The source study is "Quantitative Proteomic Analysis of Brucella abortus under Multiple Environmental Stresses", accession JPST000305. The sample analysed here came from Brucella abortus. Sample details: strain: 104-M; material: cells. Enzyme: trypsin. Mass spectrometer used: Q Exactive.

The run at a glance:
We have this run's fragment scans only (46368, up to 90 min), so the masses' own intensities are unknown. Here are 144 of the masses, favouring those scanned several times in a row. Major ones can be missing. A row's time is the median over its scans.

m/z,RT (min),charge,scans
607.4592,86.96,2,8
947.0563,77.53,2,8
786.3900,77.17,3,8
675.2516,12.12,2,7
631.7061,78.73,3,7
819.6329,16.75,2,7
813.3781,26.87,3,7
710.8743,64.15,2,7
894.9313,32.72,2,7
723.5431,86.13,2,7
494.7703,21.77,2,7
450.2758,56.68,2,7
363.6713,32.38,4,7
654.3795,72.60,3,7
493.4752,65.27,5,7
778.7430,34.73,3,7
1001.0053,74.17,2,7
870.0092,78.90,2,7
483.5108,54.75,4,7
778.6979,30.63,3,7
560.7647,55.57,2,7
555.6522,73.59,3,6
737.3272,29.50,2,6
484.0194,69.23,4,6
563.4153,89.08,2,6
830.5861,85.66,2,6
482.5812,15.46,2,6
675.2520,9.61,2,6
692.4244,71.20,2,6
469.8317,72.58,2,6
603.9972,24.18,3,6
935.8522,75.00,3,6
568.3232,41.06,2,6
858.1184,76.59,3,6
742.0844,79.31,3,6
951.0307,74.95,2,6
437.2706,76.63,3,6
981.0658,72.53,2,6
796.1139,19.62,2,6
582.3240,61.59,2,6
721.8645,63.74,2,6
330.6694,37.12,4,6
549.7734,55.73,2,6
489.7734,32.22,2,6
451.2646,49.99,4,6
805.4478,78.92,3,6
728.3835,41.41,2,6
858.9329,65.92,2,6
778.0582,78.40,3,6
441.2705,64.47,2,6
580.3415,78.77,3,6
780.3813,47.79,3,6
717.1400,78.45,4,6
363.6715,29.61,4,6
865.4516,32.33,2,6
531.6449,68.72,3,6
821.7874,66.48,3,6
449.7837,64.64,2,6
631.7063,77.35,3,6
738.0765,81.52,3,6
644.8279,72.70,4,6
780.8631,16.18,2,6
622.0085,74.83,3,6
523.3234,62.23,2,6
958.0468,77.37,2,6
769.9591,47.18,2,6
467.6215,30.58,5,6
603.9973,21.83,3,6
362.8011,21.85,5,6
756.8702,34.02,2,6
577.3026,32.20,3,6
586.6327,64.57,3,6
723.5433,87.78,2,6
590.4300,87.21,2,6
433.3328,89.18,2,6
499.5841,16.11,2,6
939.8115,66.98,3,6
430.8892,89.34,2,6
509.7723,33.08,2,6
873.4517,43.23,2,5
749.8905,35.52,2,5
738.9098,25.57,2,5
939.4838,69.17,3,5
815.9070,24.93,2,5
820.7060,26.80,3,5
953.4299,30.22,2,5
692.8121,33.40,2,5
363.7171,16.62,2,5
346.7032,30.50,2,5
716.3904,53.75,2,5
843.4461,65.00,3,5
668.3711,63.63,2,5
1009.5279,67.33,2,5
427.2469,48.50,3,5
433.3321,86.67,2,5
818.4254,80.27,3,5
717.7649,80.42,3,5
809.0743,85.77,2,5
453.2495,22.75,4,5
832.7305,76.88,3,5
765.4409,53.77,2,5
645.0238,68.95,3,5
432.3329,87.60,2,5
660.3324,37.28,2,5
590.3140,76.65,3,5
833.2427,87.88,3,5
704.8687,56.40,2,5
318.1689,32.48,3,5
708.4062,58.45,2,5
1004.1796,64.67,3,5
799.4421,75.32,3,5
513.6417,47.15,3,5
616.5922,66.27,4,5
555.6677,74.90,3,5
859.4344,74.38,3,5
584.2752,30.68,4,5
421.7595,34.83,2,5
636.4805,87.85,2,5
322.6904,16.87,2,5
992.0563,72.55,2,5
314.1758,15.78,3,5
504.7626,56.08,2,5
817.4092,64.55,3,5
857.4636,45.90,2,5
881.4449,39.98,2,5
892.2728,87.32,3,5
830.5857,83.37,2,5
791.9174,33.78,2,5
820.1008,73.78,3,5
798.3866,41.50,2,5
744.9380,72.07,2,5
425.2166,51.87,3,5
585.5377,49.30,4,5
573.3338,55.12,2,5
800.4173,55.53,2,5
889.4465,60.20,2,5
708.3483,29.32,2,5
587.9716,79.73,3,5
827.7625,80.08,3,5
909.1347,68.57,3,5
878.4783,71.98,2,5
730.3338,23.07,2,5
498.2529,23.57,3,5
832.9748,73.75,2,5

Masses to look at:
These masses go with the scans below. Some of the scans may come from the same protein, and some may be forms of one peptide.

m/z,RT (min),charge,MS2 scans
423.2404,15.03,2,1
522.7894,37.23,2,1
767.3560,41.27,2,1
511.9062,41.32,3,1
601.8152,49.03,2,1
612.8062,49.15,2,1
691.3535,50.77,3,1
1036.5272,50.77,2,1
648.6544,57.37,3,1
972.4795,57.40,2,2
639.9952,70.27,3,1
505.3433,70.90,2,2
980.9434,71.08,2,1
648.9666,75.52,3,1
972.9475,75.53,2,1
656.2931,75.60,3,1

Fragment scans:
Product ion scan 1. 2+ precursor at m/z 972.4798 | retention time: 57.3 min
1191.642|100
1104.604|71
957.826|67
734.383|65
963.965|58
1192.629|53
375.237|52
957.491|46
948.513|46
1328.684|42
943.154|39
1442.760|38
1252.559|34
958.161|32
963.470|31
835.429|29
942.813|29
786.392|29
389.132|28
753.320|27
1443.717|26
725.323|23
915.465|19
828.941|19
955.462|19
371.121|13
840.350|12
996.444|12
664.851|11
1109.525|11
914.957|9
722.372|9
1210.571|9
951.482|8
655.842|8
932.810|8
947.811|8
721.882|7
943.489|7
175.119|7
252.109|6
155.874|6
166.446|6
Best hit: DGDTINHSGVLTPFDLSR
Conf.: 0.99
Peak assignments:
y1 175.119
int. NH 252.109
b4-H2O 371.121
y3 375.237
b4 389.132
y12-H2O++ 655.842
y12++ 664.851
y13++ 721.882
a7 725.323
y6 734.383
b7 753.320
y15++ 828.941
y7 835.429
b8 840.350
y17++ 914.957
y17++ M+1 915.465
y8 948.513
p-H2O++ 963.470
p-NH3++ 963.965
b10 996.444
y10 1104.604
b11 1109.525
y11 1191.642
b12 1210.571
y12 1328.684
y13 1442.760

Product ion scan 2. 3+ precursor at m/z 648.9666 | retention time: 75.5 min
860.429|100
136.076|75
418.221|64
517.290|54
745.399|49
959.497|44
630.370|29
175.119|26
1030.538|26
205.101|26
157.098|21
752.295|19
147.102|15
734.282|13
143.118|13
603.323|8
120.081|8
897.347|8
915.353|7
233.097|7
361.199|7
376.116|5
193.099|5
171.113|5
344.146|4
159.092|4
Best hit: TMEDFAGYAVDDLVGWR
Conf.: 0.99
Peak assignments:
F immonium 120.081
Y immonium 136.076
int. AV-CO 143.118
int. VG 157.098
W immonium 159.092
int. AV 171.113
y1 175.119
a2 205.101
b2 233.097
int. DDL 344.146
y2 361.199
int. MED 376.116
y3 418.221
y4 517.290
y5 630.370
b7-H2O 734.282
y6 745.399
b7 752.295
y7 860.429
b8-H2O 897.347
b8 915.353
y8 959.497
y9 1030.538

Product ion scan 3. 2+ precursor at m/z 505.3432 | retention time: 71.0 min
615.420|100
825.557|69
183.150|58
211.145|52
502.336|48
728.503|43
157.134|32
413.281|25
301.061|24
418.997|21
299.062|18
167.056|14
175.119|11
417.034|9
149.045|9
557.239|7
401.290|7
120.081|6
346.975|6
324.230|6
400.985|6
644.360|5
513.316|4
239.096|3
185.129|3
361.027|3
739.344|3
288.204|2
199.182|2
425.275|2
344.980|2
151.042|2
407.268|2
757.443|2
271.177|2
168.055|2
Best hit: AIPLITLLR
Conf.: 0.99
Peak assignments:
a2 157.134
y1 175.119
int. IP-CO 183.150
b2 185.129
int. IP 211.145
y2-NH3 271.177
y2 288.204
int. IPL 324.230
y3 401.290
y7++ 413.281
int. PLIT 425.275
y4 502.336
y5 615.420
y6 728.503
y7 825.557

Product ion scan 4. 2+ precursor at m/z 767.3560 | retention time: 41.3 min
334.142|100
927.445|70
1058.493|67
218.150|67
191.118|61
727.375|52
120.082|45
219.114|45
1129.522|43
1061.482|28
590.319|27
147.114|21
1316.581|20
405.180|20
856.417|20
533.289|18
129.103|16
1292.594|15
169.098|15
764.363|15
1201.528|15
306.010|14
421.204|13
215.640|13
Best hit: AFDAAMAEHGLSDAK
Conf.: 0.99
Peak assignments:
F immonium 120.082
y1-H2O 129.103
y1 147.114
a2 191.118
y2 218.150
b2 219.114
b3 334.142
b4 405.180
y5 533.289
y6 590.319
y7 727.375
y8 856.417
y9 927.445
y10 1058.493
y11 1129.522
b12 1201.528
b13 1316.581

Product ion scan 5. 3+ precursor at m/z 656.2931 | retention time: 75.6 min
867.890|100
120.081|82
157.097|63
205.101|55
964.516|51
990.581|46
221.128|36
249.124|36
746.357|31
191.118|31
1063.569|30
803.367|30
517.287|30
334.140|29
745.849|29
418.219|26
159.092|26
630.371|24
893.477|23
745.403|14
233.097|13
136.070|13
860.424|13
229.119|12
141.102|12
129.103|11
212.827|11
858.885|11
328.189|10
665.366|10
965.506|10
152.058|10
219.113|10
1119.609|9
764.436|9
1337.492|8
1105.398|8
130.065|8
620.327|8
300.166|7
Best hit: TMEDFAGYAVDDLVGWR plus a sodium ion in place of a proton (+21.982 Da), site not determined
Conf.: 0.40
Peak assignments:
F immonium 120.081
int. VG-CO 129.103
int. VG 157.097
W immonium 159.092
int. FA-CO 191.118
a2 205.101
int. FA 219.113
int. DL 229.119
b2 233.097
int. DLV 328.189
a3 334.140
y3 418.219
y4 517.287
y5 630.371
y6 745.403
y13++ 745.849
y13++ M+1 746.357
y14++ 803.367
y15-H2O++ 858.885
y15++ 867.890
b12 1337.492

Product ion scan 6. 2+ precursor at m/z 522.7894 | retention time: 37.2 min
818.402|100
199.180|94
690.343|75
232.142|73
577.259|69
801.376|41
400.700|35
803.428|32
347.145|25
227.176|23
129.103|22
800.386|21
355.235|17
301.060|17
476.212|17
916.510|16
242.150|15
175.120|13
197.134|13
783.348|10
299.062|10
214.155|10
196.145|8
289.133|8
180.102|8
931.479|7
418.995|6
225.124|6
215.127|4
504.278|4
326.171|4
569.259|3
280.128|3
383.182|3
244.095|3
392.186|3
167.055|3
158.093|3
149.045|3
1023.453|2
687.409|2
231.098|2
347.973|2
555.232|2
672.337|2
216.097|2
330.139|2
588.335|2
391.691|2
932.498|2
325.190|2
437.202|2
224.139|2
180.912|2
Best hit: LIQLTEDGR
Conf.: 0.99
Peak assignments:
y1-NH3 158.093
y1 175.120
a2 199.180
int. IQ-CO 214.155
b2 227.176
int. TE 231.098
y2 232.142
int. IQ 242.150
y5-H2O++ 280.128
y5++ 289.133
y3-NH3 330.139
b3 355.235
y7-H2O++ 400.700
y4 476.212
y5 577.259
y6-H2O 672.337
y6 690.343
y7-H2O 800.386
y7-NH3 801.376
y7 818.402
y8 931.479

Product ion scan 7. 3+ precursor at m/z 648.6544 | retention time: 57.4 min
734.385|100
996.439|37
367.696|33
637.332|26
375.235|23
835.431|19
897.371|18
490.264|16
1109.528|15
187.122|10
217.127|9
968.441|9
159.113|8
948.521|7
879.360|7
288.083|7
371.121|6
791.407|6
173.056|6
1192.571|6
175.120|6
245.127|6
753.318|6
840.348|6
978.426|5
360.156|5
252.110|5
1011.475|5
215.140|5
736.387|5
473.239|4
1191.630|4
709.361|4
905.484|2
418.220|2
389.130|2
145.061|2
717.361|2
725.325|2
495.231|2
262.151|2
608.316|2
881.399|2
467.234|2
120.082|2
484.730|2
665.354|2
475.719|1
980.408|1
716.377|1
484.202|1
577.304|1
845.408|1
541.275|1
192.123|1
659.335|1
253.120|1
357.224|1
The same neutral mass as scan 1, in a different charge state and at about the same time. Recurring here: scan 1's b10, b11, y1, y3, y6, y7, y8 and y11.
Best hit: DGDTINHSGVLTPFDLSR
Conf.: 0.99
Peak assignments:
F immonium 120.082
a2 145.061
b2 173.056
y1 175.120
int. TI 215.140
y2-NH3 245.127
int. NH 252.110
y2 262.151
b3 288.083
y3-H2O 357.224
int. PFD 360.156
y6++ 367.696
b4-H2O 371.121
y3 375.235
b4 389.130
y7++ 418.220
y4-NH3 473.239
b5-H2O 484.202
y4 490.264
y5 637.332
y6-H2O 716.377
y6-NH3 717.361
a7 725.325
y6 734.385
b7 753.318
y7 835.431
b8 840.348
b9-H2O 879.360
b9 897.371
y8 948.521
a10 968.441
b10-H2O 978.426
b10 996.439
b11 1109.528
y11 1191.630
b12-H2O 1192.571

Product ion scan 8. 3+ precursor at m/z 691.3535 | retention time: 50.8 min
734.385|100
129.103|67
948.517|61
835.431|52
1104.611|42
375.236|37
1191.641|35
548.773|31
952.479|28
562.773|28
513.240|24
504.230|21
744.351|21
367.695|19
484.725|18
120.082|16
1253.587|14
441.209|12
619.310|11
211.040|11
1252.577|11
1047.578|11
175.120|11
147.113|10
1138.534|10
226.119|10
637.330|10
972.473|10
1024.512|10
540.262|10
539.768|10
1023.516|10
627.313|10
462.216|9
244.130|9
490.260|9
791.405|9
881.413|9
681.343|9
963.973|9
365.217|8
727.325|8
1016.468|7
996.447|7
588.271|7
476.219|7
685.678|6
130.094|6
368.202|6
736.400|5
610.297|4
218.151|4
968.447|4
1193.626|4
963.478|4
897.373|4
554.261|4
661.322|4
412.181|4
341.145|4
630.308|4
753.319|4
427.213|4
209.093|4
Relative to scan 1, the neutral mass is about 128.09 Da heavier. Recurring here: scan 1's y1, y3, y6, y7, y8, y10 and y11. Shifted by that mass: scan 1's b7 to 881.413 (b8 here), b8 to 968.447 (b9 here).
Best hit: KDGDTINHSGVLTPFDLSR
Conf.: 0.99
Peak assignments:
F immonium 120.082
y1 175.120
b2-H2O 226.119
b2 244.130
y6++ 367.695
y3 375.236
b8++ 441.209
b9-NH3++ 476.219
b9++ 484.725
y4 490.260
b10-H2O++ 504.230
b10++ 513.240
b11-NH3++ 554.261
b11++ 562.773
b12++ 619.310
b6 630.308
y5 637.330
b13-NH3++ 661.322
p-NH3+++ 685.678
b7-NH3 727.325
y6 734.385
b7 744.351
y7 835.431
b8 881.413
y8 948.517
y18-H2O++ 963.478
y18-NH3++ 963.973
b9 968.447
y18++ 972.473
y9 1047.578
y10 1104.611
y11 1191.641
Likely also present: KNDAPLDFDFAK, 2+, precursor 690.85. Ions: y1 147.113, y2 218.151, y3 365.217, y5 627.313, y8 952.479, b9 1016.468, y9 1023.516, y11 1252.577

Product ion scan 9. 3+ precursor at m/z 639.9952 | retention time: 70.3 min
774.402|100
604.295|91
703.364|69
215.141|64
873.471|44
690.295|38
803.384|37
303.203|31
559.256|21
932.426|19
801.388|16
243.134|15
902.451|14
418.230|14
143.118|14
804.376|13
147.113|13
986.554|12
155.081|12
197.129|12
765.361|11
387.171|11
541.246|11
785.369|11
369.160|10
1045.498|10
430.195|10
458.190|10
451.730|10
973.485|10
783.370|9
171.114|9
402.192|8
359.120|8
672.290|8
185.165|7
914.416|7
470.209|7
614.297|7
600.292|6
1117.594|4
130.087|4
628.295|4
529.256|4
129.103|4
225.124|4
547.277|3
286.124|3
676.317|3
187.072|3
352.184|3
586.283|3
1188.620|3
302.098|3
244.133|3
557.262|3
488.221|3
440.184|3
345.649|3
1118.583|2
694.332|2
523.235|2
Best hit: ELPGMTTAMLVAVGEDGVK
Conf.: 0.99
Peak assignments:
y1-H2O 129.103
y1-NH3 130.087
int. VA-CO 143.118
y1 147.113
int. PG 155.081
int. VA 171.114
int. GE 187.072
a2 215.141
b2-H2O 225.124
b2 243.134
int. PGM 286.124
int. GED 302.098
y3 303.203
y7++ 352.184
int. GEDG 359.120
int. PGMT 387.171
y4 418.230
int. PGMTT 488.221
y5-H2O 529.256
y5 547.277
int. PGMTTA 559.256
y6-H2O 586.283
y6 604.295
y7 703.364
y8 774.402
b8-H2O 783.370
b8 801.388
y9 873.471
b9-H2O 914.416
b9 932.426
y10 986.554
b10 1045.498
y11 1117.594
y12 1188.620

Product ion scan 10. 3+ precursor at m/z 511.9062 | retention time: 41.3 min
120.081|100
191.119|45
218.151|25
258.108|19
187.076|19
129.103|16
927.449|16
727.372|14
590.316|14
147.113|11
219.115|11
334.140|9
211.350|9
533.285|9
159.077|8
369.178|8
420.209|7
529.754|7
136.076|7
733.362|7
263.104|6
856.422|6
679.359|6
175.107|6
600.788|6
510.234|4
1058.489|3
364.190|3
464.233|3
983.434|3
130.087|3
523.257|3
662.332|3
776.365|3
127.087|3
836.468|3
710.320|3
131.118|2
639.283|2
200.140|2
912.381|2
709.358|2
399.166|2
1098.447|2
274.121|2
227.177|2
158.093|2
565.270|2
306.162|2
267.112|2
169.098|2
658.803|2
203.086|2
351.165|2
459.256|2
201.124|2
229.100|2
Same neutral mass as scan 4, in a different charge state and at about the same time. Shared peaks include that scan's y1, y2, y5, y6, y7, y8, y9 and y10.
Best hit: AFDAAMAEHGLSDAK
Conf.: 0.99
Peak assignments:
F immonium 120.081
y1-H2O 129.103
y1-NH3 130.087
y1 147.113
a2 191.119
y2-H2O 200.140
y2-NH3 201.124
int. AM 203.086
y2 218.151
b2 219.115
int. DAA 258.108
int. FD 263.104
int. EH 267.112
int. AAM 274.121
b3 334.140
y7++ 364.190
y4 420.209
y9++ 464.233
y10++ 529.754
y5 533.285
y11++ 565.270
y6 590.316
y12++ 600.788
y7-H2O 709.358
y7 727.372
y8 856.422
y9 927.449
y10 1058.489

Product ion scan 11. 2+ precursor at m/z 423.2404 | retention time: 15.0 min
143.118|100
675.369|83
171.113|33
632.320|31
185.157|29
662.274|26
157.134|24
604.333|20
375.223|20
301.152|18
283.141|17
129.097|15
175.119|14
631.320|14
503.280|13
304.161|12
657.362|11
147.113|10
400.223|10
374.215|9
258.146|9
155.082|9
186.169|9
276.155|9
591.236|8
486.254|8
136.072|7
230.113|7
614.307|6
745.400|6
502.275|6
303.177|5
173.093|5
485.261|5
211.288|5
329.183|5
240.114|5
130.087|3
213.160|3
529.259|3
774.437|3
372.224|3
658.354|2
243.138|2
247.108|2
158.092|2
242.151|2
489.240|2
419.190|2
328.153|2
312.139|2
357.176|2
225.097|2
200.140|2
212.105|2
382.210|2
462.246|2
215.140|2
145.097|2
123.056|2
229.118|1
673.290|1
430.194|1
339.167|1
Best hit: AVATQVEK
Conf.: 0.99
Peak assignments:
y1-NH3 130.087
a2 143.118
int. AT-CO 145.097
y1 147.113
int. AT-H2O 155.082
b2 171.113
int. AT 173.093
int. TQ-H2O 212.105
int. VE 229.118
int. TQ 230.113
b3 242.151
y4-H2O++ 243.138
y2-H2O 258.146
y2 276.155
int. ATQ-H2O 283.141
int. ATQ 301.152
y6-H2O++ 329.183
int. QVE-H2O 339.167
int. QVE 357.176
y3 375.223
int. VATQ 400.223
y4-NH3 486.254
y4 503.280
y5 604.333
y6-H2O 657.362
y6 675.369
y7 774.437

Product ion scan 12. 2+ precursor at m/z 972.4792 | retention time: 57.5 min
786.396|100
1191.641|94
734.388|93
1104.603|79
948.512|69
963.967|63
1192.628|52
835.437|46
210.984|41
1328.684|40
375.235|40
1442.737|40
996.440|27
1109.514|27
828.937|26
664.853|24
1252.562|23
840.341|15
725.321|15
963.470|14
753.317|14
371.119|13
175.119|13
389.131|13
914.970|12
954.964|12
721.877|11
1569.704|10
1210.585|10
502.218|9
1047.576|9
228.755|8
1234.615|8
The same precursor as scan 1 and at about the same time. The peaks in common include scan 1's y10, y11, y12, y12++, y13, y13++, y15++ and y17++.
Best hit: DGDTINHSGVLTPFDLSR
Conf.: 0.99
Peak assignments:
y1 175.119
b4-H2O 371.119
y3 375.235
b4 389.131
b5 502.218
y12++ 664.853
y13++ 721.877
a7 725.321
y6 734.388
b7 753.317
y15++ 828.937
y7 835.437
b8 840.341
y17++ 914.970
y8 948.512
p-H2O++ 963.470
p-NH3++ 963.967
b10 996.440
y9 1047.576
y10 1104.603
b11 1109.514
y11 1191.641
b12 1210.585
y12 1328.684
y13 1442.737
b15 1569.704

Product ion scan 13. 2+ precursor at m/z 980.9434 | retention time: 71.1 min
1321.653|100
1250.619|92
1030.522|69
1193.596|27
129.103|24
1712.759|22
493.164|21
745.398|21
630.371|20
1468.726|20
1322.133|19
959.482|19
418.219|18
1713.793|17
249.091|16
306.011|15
Compared with scan 2, this peptide measures about 15.99 Da heavier. Recurring here: scan 2's y3, y5, y6, y8 and y9. Moved by the same mass: that scan's b2 to 249.091.
Best hit: TM(ox)EDFAGYAVDDLVGWR
Conf.: 0.99
Peak assignments:
b2 249.091
y3 418.219
b4 493.164
y5 630.371
y6 745.398
y8 959.482
y9 1030.522
y10 1193.596
y11 1250.619
y12 1321.653
y13 1468.726
y15 1712.759

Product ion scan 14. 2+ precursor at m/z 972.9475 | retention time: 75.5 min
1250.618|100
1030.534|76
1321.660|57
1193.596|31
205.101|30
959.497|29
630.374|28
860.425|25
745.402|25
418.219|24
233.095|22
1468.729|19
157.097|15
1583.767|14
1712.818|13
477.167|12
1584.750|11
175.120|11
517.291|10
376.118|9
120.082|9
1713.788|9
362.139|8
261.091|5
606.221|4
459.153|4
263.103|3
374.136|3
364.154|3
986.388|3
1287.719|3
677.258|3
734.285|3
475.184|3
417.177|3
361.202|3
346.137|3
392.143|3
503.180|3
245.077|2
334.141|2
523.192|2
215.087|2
The same neutral mass as scan 2, in a different charge state and at about the same time. The peaks in common include scan 2's y2, y3, y4, y5, y6, y7, y8 and y9.
Best hit: TMEDFAGYAVDDLVGWR
Conf.: 0.99
Peak assignments:
F immonium 120.082
int. VG 157.097
y1 175.120
a2 205.101
b2-H2O 215.087
b2 233.095
int. ED 245.077
int. ME 261.091
int. DF 263.103
a3 334.141
y2 361.202
b3 362.139
int. EDF-H2O 374.136
int. MED 376.118
int. EDF 392.143
y3 418.219
b4-H2O 459.153
b4 477.167
y4 517.291
int. MEDF 523.192
b5-H2O 606.221
y5 630.374
b6-H2O 677.258
b7-H2O 734.285
y6 745.402
y7 860.425
y8 959.497
b9 986.388
y9 1030.534
y10 1193.596
y11 1250.618
y12 1321.660
y13 1468.729
y14 1583.767
y15 1712.818

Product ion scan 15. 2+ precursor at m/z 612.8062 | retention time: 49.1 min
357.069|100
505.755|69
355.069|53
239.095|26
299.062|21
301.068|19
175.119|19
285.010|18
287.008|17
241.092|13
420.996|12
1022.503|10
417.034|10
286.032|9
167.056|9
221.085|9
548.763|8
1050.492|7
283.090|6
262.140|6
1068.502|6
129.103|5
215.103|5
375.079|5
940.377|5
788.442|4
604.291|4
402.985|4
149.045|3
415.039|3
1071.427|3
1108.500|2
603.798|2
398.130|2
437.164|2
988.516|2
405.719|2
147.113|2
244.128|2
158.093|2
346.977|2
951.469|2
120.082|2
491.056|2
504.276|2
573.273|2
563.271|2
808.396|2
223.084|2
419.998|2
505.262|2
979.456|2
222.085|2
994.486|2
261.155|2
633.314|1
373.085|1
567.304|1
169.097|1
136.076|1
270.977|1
Best hit: VDAEQMVLAAR + a sodium ion in place of a proton (+21.982 Da) (site open)
Conf.: 0.90
Peak assignments:
y1-NH3 158.093
y1 175.119
b2 215.103
b4 437.164
y9++ 505.755
y10++ 563.271
p-H2O++ 603.798
p-NH3++ 604.291
y7 788.442
b9 979.456
a10 1022.503
b10 1050.492
y10-NH3 1108.500

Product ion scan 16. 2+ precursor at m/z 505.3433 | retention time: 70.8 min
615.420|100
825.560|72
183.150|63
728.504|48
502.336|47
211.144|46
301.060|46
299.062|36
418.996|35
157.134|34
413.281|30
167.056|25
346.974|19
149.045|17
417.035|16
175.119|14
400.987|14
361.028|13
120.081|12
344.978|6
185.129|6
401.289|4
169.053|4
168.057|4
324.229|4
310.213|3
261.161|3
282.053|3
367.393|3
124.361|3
The same precursor as scan 3 and at about the same time. The peaks in common include that scan's b2, y1, y3, y4, y5, y6, y7 and y7++.
Best hit: AIPLITLLR
Conf.: 0.99
Peak assignments:
a2 157.134
y1 175.119
int. IP-CO 183.150
b2 185.129
int. IP 211.144
int. IPL 324.229
y3 401.289
y7++ 413.281
y4 502.336
y5 615.420
y6 728.504
y7 825.560

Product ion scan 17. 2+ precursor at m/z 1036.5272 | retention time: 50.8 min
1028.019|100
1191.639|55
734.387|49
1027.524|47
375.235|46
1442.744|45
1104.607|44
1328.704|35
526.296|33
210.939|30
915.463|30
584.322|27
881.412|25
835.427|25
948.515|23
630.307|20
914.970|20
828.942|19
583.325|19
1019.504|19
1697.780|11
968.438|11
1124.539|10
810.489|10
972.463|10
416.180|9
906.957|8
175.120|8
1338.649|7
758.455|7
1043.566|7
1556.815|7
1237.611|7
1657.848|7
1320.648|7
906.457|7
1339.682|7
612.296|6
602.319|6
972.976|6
The same neutral mass as scan 8, in a different charge state and at about the same time. Shared peaks include that scan's y1, y3, y6, y7, y8, y10, y11 and y18++.
Best hit: KDGDTINHSGVLTPFDLSR
Conf.: 0.99
Peak assignments:
y1 175.120
y3 375.235
b4 416.180
a6 602.319
b6-H2O 612.296
b6 630.307
y6 734.387
y15++ 828.942
y7 835.427
b8 881.412
y17-NH3++ 906.457
y17-NH3++ M+1 906.957
y17++ 914.970
y8 948.515
b9 968.438
y18++ 972.463
p-H2O++ 1027.524
p-NH3++ 1028.019
y10 1104.607
b11 1124.539
y11 1191.639
b12 1237.611
b13-H2O 1320.648
y12 1328.704
b13 1338.649
y13 1442.744
b16 1697.780

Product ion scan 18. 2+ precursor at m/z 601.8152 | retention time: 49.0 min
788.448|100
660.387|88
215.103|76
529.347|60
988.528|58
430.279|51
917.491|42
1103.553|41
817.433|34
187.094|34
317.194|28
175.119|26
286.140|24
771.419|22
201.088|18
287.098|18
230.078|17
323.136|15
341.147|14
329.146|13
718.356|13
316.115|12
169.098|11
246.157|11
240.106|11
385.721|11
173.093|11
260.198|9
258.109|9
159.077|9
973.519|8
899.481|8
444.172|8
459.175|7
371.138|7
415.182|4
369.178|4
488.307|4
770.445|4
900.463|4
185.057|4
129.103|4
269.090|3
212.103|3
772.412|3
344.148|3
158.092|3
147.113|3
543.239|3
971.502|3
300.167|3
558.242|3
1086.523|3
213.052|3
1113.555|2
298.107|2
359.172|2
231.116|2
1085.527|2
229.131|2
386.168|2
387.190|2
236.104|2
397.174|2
Compared with scan 15, the neutral mass is about 21.98 Da lighter. Shared peaks include scan 15's b2, y1 and y7. Shifted by that mass: scan 15's b4 to 415.182.
Best hit: VDAEQMVLAAR
Conf.: 0.99
Peak assignments:
y1-NH3 158.092
int. AE-CO 173.093
y1 175.119
int. AE 201.088
b2 215.103
y2-NH3 229.131
int. MV 231.116
y2 246.157
int. EQ 258.109
b3 286.140
y3-NH3 300.167
int. DAE 316.115
y3 317.194
int. AEQ 329.146
a4 387.190
b4-H2O 397.174
b4 415.182
y4 430.279
int. DAEQ 444.172
y5 529.347
b5 543.239
y6 660.387
y7-NH3 771.419
y7 788.448
y8-H2O 899.481
y8-NH3 900.463
y8 917.491
y9-NH3 971.502
y9 988.528
y10-NH3 1086.523
y10 1103.553

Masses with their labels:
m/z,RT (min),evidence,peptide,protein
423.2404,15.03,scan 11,AVATQVEK,"Transcriptional regulator, MarR family (Q578P1)"
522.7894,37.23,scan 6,LIQLTEDGR,"Transcriptional regulator, MarR family (Q578P1)"
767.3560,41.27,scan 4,AFDAAMAEHGLSDAK,"Transcriptional regulator, MarR family (Q578P1)"
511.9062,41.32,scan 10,AFDAAMAEHGLSDAK,"Transcriptional regulator, MarR family (Q578P1)"
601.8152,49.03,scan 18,VDAEQMVLAAR,nusA
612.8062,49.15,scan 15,"VDAEQMVLAAR, carrying a sodium ion in place of a proton (+21.982 Da) at an undetermined site",nusA
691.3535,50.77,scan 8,KDGDTINHSGVLTPFDLSR,nusA
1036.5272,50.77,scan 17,KDGDTINHSGVLTPFDLSR,nusA
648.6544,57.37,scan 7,DGDTINHSGVLTPFDLSR,nusA
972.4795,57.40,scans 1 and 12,DGDTINHSGVLTPFDLSR,nusA
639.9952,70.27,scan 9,ELPGMTTAMLVAVGEDGVK,nusA
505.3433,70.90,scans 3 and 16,AIPLITLLR,"Transcriptional regulator, MarR family (Q578P1)"
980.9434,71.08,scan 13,TM(ox)EDFAGYAVDDLVGWR,nusA
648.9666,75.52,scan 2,TMEDFAGYAVDDLVGWR,nusA
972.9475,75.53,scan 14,TMEDFAGYAVDDLVGWR,nusA
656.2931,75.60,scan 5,TMEDFAGYAVDDLVGWR + a sodium ion in place of a proton (+21.982 Da) (site open) (only a guess),"nusA, if the peptide is right"

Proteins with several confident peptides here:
- Scans 1, 2, 7, 8, 9, 12, 13, 14, 15, 17 and 18: 5 peptides of Transcription termination/antitermination protein NusA (nusA, Q57AA2). These scans cover residues 440-475 and 478-507 of its 537 residues. Scan 5 may belong here too.
- Scans 3, 4, 6, 10, 11 and 16: 4 peptides of Transcriptional regulator, MarR family (BruAb2_0471, Q578P1). These scans cover residues 22-45 and 92-108 of its 140 residues.